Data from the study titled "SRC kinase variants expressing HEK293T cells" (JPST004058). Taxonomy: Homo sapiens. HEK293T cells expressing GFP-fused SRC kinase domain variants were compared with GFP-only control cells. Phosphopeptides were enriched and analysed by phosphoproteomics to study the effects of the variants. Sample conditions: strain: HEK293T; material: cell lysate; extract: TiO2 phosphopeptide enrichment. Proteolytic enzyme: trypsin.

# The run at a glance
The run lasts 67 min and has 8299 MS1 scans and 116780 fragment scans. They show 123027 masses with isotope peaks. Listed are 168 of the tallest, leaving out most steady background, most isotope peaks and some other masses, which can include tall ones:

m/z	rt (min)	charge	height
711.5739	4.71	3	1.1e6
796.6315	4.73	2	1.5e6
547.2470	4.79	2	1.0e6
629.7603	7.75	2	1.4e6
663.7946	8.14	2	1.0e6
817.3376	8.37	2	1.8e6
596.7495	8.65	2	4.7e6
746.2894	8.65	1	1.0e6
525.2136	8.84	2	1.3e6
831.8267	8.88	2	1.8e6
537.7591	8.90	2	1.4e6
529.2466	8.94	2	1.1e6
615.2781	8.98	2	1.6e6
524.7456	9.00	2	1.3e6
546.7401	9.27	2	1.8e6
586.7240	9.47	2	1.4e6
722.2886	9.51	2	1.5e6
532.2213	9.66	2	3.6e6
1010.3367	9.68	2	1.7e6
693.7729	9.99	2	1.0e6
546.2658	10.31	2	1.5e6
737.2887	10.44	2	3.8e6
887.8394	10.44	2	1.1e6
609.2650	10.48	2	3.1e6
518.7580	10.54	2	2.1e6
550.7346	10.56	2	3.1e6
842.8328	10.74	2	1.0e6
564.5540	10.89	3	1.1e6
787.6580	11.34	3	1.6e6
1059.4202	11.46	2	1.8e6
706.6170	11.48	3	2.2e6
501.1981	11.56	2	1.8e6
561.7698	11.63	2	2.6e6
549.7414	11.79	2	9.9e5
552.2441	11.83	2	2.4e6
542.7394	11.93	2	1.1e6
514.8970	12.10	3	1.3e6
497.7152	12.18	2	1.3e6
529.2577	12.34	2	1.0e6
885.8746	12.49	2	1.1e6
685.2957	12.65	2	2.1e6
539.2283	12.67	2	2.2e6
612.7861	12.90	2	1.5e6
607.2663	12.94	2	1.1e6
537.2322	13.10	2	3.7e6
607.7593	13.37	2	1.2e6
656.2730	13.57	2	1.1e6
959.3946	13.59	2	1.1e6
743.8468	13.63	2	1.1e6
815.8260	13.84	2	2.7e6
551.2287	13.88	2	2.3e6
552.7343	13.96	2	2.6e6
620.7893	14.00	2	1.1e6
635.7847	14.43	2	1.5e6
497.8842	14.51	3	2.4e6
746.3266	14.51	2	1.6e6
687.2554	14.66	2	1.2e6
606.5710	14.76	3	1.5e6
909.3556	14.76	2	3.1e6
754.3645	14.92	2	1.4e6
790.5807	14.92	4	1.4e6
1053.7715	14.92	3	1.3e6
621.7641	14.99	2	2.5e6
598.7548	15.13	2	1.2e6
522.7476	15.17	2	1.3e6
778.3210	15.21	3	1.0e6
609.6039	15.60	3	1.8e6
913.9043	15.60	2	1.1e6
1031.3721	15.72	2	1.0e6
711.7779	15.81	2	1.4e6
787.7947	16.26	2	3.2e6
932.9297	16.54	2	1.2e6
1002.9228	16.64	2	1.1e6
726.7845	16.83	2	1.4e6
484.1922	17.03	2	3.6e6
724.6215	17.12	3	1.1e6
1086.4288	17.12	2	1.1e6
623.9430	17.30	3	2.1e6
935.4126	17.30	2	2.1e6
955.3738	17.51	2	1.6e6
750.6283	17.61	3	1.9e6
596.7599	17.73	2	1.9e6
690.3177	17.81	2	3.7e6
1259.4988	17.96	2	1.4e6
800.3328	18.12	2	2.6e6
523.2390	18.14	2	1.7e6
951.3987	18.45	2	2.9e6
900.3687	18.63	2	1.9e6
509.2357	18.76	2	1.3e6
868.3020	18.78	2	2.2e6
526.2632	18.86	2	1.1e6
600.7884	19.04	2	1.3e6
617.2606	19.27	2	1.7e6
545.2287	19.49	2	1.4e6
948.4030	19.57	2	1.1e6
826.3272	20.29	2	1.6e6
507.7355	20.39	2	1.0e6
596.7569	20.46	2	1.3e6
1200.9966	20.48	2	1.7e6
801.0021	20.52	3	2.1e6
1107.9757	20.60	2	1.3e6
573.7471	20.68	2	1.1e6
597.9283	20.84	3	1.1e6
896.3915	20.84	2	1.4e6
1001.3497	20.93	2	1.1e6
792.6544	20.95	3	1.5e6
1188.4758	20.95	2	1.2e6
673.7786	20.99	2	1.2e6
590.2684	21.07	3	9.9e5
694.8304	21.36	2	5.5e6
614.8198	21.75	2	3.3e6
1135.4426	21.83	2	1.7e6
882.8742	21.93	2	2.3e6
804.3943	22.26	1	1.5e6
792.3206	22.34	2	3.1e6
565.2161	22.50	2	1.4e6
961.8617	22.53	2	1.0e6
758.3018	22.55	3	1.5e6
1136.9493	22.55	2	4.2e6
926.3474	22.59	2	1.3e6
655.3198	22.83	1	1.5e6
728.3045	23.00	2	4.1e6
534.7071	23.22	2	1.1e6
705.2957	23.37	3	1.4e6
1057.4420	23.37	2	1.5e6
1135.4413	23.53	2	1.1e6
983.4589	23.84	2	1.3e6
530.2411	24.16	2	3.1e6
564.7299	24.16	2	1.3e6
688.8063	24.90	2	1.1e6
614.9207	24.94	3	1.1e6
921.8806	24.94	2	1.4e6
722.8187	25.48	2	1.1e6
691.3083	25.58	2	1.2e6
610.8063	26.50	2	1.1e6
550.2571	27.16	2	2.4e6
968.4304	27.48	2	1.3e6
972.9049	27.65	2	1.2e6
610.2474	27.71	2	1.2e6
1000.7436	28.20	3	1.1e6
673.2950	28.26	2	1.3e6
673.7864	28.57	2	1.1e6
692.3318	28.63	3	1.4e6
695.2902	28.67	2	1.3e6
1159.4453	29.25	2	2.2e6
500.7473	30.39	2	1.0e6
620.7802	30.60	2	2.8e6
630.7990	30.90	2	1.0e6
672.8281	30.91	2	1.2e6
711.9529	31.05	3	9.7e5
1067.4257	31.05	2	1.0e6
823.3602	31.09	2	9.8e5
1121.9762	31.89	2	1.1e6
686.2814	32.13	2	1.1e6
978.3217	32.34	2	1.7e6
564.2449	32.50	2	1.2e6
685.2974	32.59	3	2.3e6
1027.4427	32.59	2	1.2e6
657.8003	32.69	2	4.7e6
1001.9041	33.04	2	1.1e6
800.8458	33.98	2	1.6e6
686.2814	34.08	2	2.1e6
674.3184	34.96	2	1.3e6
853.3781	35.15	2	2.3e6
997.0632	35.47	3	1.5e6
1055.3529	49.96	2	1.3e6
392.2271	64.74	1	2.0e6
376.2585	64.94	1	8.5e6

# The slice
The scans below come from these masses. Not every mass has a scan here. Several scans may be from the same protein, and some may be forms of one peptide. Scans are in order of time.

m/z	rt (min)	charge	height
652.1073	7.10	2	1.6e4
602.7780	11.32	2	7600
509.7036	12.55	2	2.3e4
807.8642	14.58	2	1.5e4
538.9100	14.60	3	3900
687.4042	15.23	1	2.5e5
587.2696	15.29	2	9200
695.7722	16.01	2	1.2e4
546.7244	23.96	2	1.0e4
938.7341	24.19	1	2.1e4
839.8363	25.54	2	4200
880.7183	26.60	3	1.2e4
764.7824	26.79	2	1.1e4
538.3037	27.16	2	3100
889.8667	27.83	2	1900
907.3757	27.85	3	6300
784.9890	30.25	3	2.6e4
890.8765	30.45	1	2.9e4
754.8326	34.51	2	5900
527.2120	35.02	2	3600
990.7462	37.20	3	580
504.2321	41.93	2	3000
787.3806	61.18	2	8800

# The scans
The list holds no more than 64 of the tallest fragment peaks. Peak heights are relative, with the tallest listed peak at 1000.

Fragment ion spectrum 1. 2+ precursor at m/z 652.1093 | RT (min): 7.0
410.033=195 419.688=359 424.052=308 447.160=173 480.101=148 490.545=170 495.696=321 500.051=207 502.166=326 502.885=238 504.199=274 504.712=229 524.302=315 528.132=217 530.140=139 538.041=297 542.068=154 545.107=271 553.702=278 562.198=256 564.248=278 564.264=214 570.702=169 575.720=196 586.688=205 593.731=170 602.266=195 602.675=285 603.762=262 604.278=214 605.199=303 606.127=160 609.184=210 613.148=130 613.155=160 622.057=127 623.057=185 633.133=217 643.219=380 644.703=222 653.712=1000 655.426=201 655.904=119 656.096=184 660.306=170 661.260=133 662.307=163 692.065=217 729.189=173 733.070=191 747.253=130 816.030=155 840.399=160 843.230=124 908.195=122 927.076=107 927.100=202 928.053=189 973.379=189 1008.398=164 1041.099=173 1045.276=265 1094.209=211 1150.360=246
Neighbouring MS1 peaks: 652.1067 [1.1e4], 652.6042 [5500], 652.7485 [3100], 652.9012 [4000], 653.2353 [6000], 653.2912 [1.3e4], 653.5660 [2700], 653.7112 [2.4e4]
Explained peaks: -
Sequence: no confident match

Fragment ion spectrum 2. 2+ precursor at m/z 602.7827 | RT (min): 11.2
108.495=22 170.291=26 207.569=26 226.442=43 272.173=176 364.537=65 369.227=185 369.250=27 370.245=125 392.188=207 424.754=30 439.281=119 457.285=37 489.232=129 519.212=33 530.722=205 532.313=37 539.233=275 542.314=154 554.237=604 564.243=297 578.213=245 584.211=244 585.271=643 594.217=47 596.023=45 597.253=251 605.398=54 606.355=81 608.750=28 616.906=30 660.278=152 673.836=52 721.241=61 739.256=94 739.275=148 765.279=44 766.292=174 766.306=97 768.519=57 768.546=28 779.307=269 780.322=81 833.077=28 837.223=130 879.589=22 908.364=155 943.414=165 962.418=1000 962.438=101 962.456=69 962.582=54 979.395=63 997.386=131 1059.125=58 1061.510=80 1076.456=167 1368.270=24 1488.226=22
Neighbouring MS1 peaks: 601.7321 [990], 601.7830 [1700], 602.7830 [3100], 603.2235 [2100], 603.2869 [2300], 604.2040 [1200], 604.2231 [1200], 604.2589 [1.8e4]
Explained peaks:
578.213 → y4
766.306 → y6
962.418 → y8
1076.456 → y9
Sequence: KNPVTSTY[Phospho]SK
ID confidence: good
Other candidates: none

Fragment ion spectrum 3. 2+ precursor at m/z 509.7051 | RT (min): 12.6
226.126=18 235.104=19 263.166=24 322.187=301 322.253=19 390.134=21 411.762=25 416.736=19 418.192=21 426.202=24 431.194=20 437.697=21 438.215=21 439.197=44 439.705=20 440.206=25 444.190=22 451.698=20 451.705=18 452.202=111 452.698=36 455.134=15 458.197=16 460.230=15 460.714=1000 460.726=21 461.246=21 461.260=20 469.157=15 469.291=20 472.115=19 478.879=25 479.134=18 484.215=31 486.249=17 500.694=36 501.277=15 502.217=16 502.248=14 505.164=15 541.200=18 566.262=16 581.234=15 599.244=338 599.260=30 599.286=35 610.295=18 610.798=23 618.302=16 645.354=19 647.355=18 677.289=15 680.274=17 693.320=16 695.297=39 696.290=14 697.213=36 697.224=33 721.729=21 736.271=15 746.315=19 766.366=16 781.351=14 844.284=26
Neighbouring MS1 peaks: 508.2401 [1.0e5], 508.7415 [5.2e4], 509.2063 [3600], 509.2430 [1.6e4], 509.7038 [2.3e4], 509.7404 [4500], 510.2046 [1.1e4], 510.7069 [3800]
Explained peaks:
226.126 → b2-H3PO4
322.187 → y2
426.202 → y6 2+
460.714 → precursor-H3PO4 2+
484.215 → b4-H3PO4
500.694 → precursor-H2O 2+
566.262 → y4
599.244 → b5-H3PO4
677.289 → y5-H2O
695.297 → y5
697.224 → b5
746.315 → b6-H3PO4
844.284 → b6
Sequence: S[Phospho]REEDFR
ID confidence: firm
Other candidates: none

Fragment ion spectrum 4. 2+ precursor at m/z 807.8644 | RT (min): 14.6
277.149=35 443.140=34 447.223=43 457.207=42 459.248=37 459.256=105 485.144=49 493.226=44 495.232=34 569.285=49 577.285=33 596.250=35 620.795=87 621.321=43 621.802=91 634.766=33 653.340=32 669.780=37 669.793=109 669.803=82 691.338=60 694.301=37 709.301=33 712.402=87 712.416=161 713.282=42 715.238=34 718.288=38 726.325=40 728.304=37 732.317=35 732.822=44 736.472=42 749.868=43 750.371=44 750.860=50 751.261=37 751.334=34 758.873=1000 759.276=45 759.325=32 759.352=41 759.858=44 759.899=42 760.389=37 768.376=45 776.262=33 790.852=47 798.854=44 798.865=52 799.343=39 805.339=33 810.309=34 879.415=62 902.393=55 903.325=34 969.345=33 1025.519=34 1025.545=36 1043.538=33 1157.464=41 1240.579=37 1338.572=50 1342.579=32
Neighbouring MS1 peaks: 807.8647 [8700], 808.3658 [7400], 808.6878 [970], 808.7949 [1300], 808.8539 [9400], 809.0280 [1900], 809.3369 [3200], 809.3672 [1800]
Explained peaks:
459.256 → y4
493.226 → b4
577.285 → y10-H3PO4 2+
620.795 → y11-H3PO4 2+
621.802 → b11-H3PO4 2+
669.793 → y11 2+
712.416 → y6
726.325 → y12 2+
758.873 → precursor-H3PO4 2+
798.854 → precursor-H2O 2+
799.343 → precursor-NH3 2+
805.339 → b7-H3PO4
879.415 → y7
902.393 → b8-H3PO4
903.325 → b7
1240.579 → y11-H3PO4
1338.572 → y11
Sequence: YISENES[Phospho]PRPSQK
ID confidence: firm
Other candidates: none

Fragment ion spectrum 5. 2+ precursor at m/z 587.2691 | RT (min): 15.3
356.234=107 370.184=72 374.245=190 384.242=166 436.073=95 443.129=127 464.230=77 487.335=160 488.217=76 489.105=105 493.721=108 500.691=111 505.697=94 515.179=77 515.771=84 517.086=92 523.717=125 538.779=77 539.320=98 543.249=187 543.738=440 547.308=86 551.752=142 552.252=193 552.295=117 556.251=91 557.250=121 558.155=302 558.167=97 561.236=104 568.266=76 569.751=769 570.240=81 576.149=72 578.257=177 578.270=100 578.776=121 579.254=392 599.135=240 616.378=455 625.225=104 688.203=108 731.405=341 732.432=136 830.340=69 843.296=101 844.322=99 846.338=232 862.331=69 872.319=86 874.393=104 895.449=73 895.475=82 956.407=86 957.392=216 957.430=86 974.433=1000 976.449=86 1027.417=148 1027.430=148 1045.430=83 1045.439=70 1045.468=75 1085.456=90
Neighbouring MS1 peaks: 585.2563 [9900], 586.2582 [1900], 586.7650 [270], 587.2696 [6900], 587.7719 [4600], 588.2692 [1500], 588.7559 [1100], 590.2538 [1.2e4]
Explained peaks:
374.245 → y3
443.129 → b3
487.335 → y4
505.697 → b8-NH3 2+
551.752 → y8 2+
552.252 → y8 2+ isotope
558.155 → b4
578.270 → precursor-H2O 2+
578.776 → precursor-H2O 2+ isotope
616.378 → y5
731.405 → y6
956.407 → y7-H2O
957.392 → y7-NH3
974.433 → y7
1027.430 → b8
1085.456 → y8-NH3
Sequence: AQY[Phospho]DELARK
ID confidence: firm
Other candidates: none

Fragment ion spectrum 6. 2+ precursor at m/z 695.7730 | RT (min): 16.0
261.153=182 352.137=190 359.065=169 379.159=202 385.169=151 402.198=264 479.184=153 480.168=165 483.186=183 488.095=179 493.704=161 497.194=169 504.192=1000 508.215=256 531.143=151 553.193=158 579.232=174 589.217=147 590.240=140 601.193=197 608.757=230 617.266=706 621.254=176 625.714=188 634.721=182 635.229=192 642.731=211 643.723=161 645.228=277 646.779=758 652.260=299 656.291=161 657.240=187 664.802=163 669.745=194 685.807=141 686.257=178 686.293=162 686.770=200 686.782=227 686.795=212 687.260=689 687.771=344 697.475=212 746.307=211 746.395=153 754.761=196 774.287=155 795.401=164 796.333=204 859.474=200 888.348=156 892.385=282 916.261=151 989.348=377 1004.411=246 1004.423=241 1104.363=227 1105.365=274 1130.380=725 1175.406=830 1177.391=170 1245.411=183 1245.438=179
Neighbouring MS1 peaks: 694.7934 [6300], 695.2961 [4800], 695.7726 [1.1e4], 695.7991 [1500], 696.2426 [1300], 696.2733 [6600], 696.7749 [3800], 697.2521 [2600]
Explained peaks:
261.153 → y2
359.065 → DY[Phospho] internal
385.169 → b4-NH3
402.198 → b4
504.192 → y3
601.193 → DY[Phospho]EL internal
617.266 → y4
645.228 → b5
646.779 → precursor-H3PO4 2+
652.260 → y9 2+
686.770 → precursor-H2O 2+
687.260 → precursor-NH3 2+
746.307 → y5
989.348 → y6
1104.363 → y7
1105.365 → y7 isotope
1130.380 → b8
1175.406 → y8
Sequence: SKADY[Phospho]ELY[Phospho]NK
ID confidence: firm
Other candidates: none

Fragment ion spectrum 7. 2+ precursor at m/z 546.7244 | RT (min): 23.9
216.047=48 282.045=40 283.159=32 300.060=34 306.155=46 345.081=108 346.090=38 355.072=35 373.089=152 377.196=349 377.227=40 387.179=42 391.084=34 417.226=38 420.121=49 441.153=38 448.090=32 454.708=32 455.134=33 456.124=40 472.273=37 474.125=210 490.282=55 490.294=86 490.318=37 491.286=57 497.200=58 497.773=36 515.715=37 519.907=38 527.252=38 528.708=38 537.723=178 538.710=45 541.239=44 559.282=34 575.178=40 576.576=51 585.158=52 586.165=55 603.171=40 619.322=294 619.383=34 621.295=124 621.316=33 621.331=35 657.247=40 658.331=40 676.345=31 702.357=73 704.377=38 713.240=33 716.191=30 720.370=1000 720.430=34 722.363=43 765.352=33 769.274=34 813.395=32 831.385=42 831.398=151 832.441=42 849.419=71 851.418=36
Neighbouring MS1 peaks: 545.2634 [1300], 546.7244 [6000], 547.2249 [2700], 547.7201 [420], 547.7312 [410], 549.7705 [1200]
Explained peaks:
306.155 → y2
345.081 → a2
355.072 → b2-H2O
377.196 → y3
456.124 → b3-H2O
474.125 → b3
490.282 → y4
537.723 → precursor-H2O 2+
575.178 → a4
585.158 → b4-H2O
603.171 → b4
619.322 → y5
702.357 → y6-H2O
720.370 → y6
769.274 → b6-H2O
831.398 → y7-H2O
849.419 → y7
Sequence: Y[Phospho]ETELAMR
ID confidence: firm
Other candidates: none

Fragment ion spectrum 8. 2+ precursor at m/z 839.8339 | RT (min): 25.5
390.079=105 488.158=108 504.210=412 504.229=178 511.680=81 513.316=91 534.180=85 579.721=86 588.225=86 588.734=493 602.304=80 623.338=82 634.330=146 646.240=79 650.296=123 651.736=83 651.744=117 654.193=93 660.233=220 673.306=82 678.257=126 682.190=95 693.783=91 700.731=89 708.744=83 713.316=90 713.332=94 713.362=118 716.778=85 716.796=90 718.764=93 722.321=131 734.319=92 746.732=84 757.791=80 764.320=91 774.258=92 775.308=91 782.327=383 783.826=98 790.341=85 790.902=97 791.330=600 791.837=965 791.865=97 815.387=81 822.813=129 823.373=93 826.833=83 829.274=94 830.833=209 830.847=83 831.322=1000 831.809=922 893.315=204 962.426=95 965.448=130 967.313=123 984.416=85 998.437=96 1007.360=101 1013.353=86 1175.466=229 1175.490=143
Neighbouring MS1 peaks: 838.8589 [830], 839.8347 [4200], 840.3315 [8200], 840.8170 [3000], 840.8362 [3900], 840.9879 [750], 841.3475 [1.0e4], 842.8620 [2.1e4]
Explained peaks:
504.210 → b4
579.721 → y10-NH3 2+
588.225 → y10 2+
650.296 → y6
693.783 → y12-NH3 2+
830.833 → precursor-H2O 2+
831.322 → precursor-NH3 2+
893.315 → y7
1007.360 → y8
1175.466 → y10
Sequence: QM[Oxidation]LDPANY[Phospho]GTGMER
ID confidence: good
Other candidates: none

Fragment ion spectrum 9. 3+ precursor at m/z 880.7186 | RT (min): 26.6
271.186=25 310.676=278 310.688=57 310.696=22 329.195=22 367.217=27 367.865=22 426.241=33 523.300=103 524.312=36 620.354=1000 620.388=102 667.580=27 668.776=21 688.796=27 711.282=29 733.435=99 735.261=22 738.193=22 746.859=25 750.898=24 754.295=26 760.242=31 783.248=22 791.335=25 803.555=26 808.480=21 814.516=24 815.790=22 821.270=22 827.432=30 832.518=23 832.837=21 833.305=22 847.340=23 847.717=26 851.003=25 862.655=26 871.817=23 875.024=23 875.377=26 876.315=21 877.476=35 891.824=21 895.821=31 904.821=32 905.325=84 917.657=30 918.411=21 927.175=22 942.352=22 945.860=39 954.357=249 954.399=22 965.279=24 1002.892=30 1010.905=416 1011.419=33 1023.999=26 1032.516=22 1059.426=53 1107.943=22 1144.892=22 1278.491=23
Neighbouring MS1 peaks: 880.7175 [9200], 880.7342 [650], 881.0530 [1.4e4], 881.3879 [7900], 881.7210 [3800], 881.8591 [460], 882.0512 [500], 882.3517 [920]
Explained peaks:
310.676 → y6 2+
329.195 → y3
367.217 → y7 2+
426.241 → y4
523.300 → y5
620.354 → y6
711.282 → b14 2+
733.435 → y7
832.518 → y8
875.024 → precursor-NH3 3+
876.315 → b16 2+
895.821 → b17-H2O 2+
904.821 → b17 2+
945.860 → b18-NH3 2+
954.357 → b18 2+
1010.905 → b19 2+
1059.426 → b20 2+
1107.943 → b21 2+
Sequence: HAASYSSDSENQGSY[Phospho]SGVIPPPPGR
ID confidence: fair
Other candidates: HAASY[Phospho]SSDSENQGSYSGVIPPPPGR [speculative]

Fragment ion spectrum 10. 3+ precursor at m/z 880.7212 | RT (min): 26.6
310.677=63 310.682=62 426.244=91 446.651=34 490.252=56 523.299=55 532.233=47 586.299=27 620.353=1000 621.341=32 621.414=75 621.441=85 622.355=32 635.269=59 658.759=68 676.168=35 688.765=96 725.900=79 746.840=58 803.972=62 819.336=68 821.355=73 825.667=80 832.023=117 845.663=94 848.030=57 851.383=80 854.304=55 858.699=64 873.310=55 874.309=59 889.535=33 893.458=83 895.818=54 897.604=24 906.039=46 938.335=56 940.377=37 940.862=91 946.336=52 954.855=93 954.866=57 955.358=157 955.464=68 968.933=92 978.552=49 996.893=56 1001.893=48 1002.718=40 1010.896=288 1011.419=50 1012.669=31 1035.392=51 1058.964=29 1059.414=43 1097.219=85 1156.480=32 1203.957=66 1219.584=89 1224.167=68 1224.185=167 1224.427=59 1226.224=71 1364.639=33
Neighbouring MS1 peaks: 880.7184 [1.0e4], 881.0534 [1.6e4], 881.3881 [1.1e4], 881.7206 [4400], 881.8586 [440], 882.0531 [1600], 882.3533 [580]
Explained peaks:
310.677 → y6 2+
426.244 → y4
523.299 → y5
620.353 → y6
658.759 → b13-H2O 2+
819.336 → b8
889.535 → y9
895.818 → b17-H2O 2+
968.933 → y18 2+
1001.893 → b19-H2O 2+
1010.896 → b19 2+
1035.392 → b10
1059.414 → b20 2+
1156.480 → b22 2+
1219.584 → y11
Sequence: HAASYSSDSENQGSY[Phospho]SGVIPPPPGR
ID confidence: fair
Other candidates: HAASYSSDSENQGSYS[Phospho]GVIPPPPGR [speculative]

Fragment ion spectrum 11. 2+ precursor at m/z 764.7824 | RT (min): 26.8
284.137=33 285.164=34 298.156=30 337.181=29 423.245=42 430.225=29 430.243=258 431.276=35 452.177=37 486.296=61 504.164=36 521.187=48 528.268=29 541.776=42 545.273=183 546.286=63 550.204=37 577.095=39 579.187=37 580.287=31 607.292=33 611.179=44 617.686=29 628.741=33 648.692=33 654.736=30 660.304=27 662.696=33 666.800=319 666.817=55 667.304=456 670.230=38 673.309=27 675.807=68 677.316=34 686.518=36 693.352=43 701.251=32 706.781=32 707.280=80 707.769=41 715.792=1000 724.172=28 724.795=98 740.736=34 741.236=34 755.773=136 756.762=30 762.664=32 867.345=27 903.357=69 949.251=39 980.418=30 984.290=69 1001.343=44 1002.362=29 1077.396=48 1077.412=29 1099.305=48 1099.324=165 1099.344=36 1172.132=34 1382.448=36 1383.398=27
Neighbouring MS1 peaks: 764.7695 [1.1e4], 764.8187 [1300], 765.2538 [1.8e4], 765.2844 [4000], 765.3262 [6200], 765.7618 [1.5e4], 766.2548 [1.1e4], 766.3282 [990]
Explained peaks:
285.164 → b2
430.243 → y3
521.187 → b4-H2O
545.273 → y4
660.304 → y5
715.792 → precursor-H3PO4 2+
755.773 → precursor-H2O 2+
984.290 → b7
1001.343 → b8-H3PO4
1077.396 → y8
1099.305 → b8
1382.448 → b10
Sequence: RQS[Phospho]SSY[Phospho]DDPWK
ID confidence: tentative
Other candidates: RQS[Phospho]S[Phospho]SYDDPWK [speculative]

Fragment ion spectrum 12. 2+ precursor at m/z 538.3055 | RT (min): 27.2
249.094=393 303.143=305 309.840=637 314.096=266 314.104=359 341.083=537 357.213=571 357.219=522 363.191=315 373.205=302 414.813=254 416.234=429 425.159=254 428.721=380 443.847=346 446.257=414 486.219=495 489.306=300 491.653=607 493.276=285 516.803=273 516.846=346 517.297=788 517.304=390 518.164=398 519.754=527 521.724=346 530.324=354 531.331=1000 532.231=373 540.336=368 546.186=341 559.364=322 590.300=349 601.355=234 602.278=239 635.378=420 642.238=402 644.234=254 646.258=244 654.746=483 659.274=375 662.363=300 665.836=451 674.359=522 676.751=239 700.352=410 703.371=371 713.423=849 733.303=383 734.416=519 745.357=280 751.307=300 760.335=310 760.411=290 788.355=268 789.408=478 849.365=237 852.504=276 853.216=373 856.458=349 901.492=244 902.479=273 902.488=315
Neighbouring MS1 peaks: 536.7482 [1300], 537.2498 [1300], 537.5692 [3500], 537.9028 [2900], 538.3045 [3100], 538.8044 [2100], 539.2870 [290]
Explained peaks: -
Sequence: no peptide assigned

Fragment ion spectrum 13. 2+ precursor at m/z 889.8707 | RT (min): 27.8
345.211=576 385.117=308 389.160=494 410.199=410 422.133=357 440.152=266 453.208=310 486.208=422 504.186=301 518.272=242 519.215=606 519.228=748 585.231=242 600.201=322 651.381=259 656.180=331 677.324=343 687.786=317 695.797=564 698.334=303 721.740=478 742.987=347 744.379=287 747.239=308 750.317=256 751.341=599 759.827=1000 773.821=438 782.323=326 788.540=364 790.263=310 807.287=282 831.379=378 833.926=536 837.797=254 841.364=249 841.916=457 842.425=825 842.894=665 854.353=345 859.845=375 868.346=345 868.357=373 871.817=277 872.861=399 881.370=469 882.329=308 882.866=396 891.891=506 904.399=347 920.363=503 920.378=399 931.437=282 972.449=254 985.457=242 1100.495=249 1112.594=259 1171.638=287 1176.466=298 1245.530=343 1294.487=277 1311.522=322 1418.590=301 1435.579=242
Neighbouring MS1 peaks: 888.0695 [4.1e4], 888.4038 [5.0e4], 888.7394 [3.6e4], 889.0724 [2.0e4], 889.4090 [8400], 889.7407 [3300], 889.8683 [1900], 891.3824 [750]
Explained peaks:
585.231 → b5-H2O
695.797 → y11 2+
759.827 → y12 2+
790.263 → y5-NH3
807.287 → y5
920.363 → y6
972.449 → b9
1100.495 → b10
Sequence: EMQDVQGALQC[Carbamidomethyl]Y[Phospho]TR
ID confidence: good
Other candidates: none

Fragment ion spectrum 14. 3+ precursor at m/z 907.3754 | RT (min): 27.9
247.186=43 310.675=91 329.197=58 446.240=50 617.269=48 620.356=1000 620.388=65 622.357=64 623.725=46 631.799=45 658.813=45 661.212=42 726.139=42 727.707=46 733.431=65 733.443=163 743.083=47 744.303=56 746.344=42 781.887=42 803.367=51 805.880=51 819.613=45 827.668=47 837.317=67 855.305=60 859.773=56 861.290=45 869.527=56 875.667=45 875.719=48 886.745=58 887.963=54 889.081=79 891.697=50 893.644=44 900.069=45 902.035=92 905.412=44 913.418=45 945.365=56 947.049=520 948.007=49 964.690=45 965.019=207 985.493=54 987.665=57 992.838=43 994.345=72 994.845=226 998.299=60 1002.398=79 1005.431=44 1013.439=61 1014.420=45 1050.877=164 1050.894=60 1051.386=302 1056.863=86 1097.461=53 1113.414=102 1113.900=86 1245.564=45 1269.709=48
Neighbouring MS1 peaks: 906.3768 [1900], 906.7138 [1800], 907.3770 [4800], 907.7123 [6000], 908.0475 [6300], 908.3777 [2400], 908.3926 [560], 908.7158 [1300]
Explained peaks:
310.675 → y6 2+
329.197 → y3
446.240 → PPPPG internal
620.356 → y6
733.431 → y7
746.344 → y14 2+
803.367 → y15 2+
994.345 → b18 2+
1050.877 → b19 2+
1051.386 → b19 2+ isotope
Sequence: HAASY[Phospho]SSDSENQGSY[Phospho]SGVIPPPPGR
ID confidence: speculative
Other candidates: none

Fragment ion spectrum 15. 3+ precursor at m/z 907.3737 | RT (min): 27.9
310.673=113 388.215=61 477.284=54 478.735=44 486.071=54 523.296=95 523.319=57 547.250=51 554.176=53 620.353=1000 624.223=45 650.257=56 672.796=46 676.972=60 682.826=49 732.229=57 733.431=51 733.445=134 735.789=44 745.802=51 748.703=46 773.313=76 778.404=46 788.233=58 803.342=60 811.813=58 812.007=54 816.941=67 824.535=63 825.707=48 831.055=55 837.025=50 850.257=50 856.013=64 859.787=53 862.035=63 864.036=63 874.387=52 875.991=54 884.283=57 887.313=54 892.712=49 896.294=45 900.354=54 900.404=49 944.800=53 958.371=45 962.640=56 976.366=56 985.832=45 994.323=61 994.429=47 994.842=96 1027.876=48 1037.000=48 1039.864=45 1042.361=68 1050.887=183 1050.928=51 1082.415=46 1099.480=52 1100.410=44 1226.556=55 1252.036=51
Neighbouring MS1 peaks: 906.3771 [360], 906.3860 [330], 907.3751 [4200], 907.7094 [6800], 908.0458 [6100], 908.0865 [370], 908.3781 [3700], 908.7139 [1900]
Explained peaks:
310.673 → y6 2+
523.296 → y5
620.353 → y6
733.431 → y7
944.800 → b17 2+
985.832 → b18-NH3 2+
994.323 → b18 2+
1042.361 → b19-NH3 2+
1050.887 → b19 2+
Sequence: HAASY[Phospho]SSDSENQGSY[Phospho]SGVIPPPPGR
ID confidence: tentative
Other candidates: none

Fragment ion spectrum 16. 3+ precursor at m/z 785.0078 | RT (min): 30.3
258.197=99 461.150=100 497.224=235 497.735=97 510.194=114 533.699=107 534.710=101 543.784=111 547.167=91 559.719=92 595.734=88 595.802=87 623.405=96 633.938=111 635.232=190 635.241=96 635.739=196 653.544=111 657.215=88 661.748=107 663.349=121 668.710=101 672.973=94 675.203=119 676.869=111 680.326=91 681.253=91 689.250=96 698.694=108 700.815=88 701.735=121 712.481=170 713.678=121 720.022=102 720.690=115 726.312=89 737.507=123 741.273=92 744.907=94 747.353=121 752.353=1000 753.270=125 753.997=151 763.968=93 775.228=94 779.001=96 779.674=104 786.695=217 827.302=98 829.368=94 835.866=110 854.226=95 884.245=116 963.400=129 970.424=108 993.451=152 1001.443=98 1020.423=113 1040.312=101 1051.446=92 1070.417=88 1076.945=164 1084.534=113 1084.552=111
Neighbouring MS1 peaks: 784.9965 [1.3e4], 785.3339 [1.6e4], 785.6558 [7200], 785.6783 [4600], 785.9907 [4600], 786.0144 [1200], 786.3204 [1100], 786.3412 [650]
Explained peaks:
635.232 → b10 2+
635.739 → b10 2+ isotope
741.273 → b12 2+
752.353 → precursor-H3PO4 3+
779.001 → precursor-H2O 3+
970.424 → b8-NH3
1084.552 → y10
Sequence: RVSRSSFS[Phospho]S[Phospho]DPDESEGIPLK
ID confidence: speculative
Other candidates: RVS[Phospho]RSSFSS[Phospho]DPDESEGIPLK [speculative]; RVSRS[Phospho]SFSS[Phospho]DPDESEGIPLK [speculative]; RVS[Phospho]RSSFS[Phospho]SDPDESEGIPLK [speculative]

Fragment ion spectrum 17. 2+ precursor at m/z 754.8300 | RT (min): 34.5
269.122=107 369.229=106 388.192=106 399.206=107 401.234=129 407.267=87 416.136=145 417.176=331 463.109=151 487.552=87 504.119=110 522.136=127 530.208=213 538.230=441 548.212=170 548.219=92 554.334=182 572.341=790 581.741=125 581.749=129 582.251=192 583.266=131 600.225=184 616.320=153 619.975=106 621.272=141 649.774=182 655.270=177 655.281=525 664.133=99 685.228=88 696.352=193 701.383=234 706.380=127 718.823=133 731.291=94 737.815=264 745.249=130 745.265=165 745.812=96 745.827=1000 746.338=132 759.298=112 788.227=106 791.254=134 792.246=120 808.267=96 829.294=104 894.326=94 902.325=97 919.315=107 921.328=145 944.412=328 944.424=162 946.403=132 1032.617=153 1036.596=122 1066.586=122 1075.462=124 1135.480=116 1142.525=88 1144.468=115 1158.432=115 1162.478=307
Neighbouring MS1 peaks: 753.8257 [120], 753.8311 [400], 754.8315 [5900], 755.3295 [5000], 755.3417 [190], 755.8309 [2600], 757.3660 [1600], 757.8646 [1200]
Explained peaks:
417.176 → b4-NH3
504.119 → MY[Phospho]E internal
538.230 → y9 2+
548.219 → b5-NH3
554.334 → y6-H2O
572.341 → y6
581.749 → y10 2+
655.281 → y11 2+
701.383 → y7
745.827 → precursor-H2O 2+
791.254 → b6-NH3
808.267 → b6
919.315 → b7-H2O
944.412 → y8
1075.462 → y9
1144.468 → y10-H2O
1162.478 → y10
Sequence: QAFSMY[Phospho]EPGSALK
ID confidence: firm
Other candidates: none

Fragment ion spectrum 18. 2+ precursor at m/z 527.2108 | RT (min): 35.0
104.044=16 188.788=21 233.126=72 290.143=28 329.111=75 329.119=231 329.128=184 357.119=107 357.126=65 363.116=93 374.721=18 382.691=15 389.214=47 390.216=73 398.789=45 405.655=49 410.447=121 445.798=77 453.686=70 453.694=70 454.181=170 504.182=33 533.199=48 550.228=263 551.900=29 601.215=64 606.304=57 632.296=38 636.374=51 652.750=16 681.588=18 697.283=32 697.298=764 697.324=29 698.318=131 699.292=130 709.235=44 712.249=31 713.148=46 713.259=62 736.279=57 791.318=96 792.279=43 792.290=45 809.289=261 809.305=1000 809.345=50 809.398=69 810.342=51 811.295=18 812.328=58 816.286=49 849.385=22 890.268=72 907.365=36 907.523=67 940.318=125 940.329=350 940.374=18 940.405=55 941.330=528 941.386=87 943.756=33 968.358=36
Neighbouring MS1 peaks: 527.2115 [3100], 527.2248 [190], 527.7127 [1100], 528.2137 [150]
Explained peaks: -
Sequence: unknown

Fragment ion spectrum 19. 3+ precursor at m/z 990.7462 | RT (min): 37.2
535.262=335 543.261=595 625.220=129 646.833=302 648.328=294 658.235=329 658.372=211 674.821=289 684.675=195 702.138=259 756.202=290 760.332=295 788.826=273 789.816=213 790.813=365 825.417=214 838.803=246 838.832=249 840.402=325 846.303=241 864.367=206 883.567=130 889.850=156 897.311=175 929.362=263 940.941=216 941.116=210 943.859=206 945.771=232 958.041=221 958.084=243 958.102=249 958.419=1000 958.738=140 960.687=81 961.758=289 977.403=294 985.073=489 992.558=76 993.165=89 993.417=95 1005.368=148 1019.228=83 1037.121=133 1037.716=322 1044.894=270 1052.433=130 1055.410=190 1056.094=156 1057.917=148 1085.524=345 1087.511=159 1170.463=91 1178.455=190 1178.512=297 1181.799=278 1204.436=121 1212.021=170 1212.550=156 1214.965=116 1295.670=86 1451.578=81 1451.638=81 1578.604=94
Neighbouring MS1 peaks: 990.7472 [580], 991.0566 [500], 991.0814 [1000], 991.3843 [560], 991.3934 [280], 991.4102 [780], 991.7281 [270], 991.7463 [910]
Explained peaks:
543.261 → y9 2+
648.328 → y11 2+
760.332 → y13 2+
958.084 → precursor-H3PO4 3+
985.073 → precursor-NH3 3+
1085.524 → y9
1178.455 → y20 2+
1295.670 → y11
1451.578 → b12
Sequence: LSEERTEDTDC[Carbamidomethyl]DGS[Phospho]PLPEYFTEATK
ID confidence: tentative
Other candidates: none

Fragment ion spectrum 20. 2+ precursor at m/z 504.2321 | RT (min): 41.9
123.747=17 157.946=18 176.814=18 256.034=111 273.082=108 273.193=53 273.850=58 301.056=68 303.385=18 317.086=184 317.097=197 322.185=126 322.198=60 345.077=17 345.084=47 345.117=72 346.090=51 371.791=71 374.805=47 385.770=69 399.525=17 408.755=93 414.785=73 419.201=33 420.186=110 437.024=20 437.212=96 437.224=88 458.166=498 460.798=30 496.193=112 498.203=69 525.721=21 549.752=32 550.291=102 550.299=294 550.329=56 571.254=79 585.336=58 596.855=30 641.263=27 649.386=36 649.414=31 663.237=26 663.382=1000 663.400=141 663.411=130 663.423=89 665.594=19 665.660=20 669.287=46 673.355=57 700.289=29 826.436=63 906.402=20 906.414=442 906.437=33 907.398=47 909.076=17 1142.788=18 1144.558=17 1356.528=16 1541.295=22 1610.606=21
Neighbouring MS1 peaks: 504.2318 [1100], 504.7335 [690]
Explained peaks:
317.086 → a2
322.185 → y2
345.084 → b2
419.201 → y3-H2O
420.186 → y3-NH3
437.212 → y3
458.166 → b3
550.299 → y4
571.254 → b4
663.382 → y5
906.414 → y6
Sequence: TY[Phospho]LLDFR
ID confidence: firm
Other candidates: none

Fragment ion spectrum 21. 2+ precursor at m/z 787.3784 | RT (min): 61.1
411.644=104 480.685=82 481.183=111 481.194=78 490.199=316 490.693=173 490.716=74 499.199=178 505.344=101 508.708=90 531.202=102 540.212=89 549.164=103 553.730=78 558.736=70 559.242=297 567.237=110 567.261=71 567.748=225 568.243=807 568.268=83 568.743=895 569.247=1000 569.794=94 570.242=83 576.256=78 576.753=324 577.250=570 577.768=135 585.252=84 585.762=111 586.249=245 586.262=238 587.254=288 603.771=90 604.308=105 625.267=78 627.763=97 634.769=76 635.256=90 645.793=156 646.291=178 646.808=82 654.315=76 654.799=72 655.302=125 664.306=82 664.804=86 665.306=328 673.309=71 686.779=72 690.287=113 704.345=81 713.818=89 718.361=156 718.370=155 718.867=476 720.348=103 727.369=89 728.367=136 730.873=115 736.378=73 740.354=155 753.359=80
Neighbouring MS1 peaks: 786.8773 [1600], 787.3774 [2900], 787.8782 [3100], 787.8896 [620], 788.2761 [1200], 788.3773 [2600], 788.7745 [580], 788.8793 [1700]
Explained peaks: -
Sequence: unidentified

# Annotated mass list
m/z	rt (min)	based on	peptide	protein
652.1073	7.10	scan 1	no label	-
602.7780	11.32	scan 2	KNPVTSTY[Phospho]SK	PRKAA1
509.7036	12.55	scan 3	S[Phospho]REEDFR	RBM12B
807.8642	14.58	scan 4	YISENES[Phospho]PRPSQK	USP1
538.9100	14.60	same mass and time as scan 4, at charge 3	YISENES[Phospho]PRPSQK	USP1
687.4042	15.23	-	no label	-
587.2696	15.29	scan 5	AQY[Phospho]DELARK	KRT18 (or a close relative)
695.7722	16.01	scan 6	SKADY[Phospho]ELY[Phospho]NK	USP1
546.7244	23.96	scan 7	Y[Phospho]ETELAMR	KRT18 (or a close relative)
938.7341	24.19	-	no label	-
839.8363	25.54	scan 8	QM[Oxidation]LDPANY[Phospho]GTGMER	MKI67
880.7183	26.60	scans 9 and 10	HAASYSSDSENQGSY[Phospho]SGVIPPPPGR (site uncertain)	REPS1
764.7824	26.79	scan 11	RQS[Phospho]SSY[Phospho]DDPWK (site uncertain)	REPS1
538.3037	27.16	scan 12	no label	-
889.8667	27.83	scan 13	EMQDVQGALQC[Carbamidomethyl]Y[Phospho]TR	OGT
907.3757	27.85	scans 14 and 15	HAASY[Phospho]SSDSENQGSY[Phospho]SGVIPPPPGR (only a guess)	REPS1, if the peptide is right
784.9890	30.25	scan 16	RVSRSSFS[Phospho]S[Phospho]DPDESEGIPLK (only a guess)	a variant or close relative of MKI67, if the peptide is right
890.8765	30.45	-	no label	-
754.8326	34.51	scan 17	QAFSMY[Phospho]EPGSALK	GIT1
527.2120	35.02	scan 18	no label	-
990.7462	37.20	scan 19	LSEERTEDTDC[Carbamidomethyl]DGS[Phospho]PLPEYFTEATK (uncertain)	PTPN13, if the peptide is right
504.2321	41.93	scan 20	TY[Phospho]LLDFR	PRKAA1
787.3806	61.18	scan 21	no label	-

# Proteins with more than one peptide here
- Scans 2 and 20: 2 peptides of 5'-AMP-activated protein kinase catalytic subunit alpha-1 (PRKAA1, Q13131). These scans cover residues 448-457 and 469-475 of its 559 residues.
- Scans 4 and 6: 2 peptides of Ubiquitin carboxyl-terminal hydrolase 1 (USP1, O94782). These scans cover residues 321-333 and 674-683 of its 785 residues.
- Scans 5 and 7: 2 peptides of Keratin, type I cytoskeletal 18 (KRT18, P05783). These scans cover residues 168-175 and 254-262 of its 430 residues.
- Scans 9, 10 and 11: 2 peptides of RalBP1-associated Eps domain-containing protein 1 (REPS1, Q96D71). These scans cover residues 112-136 and 270-280 of its 796 residues. Scans 14 and 15 may belong here too.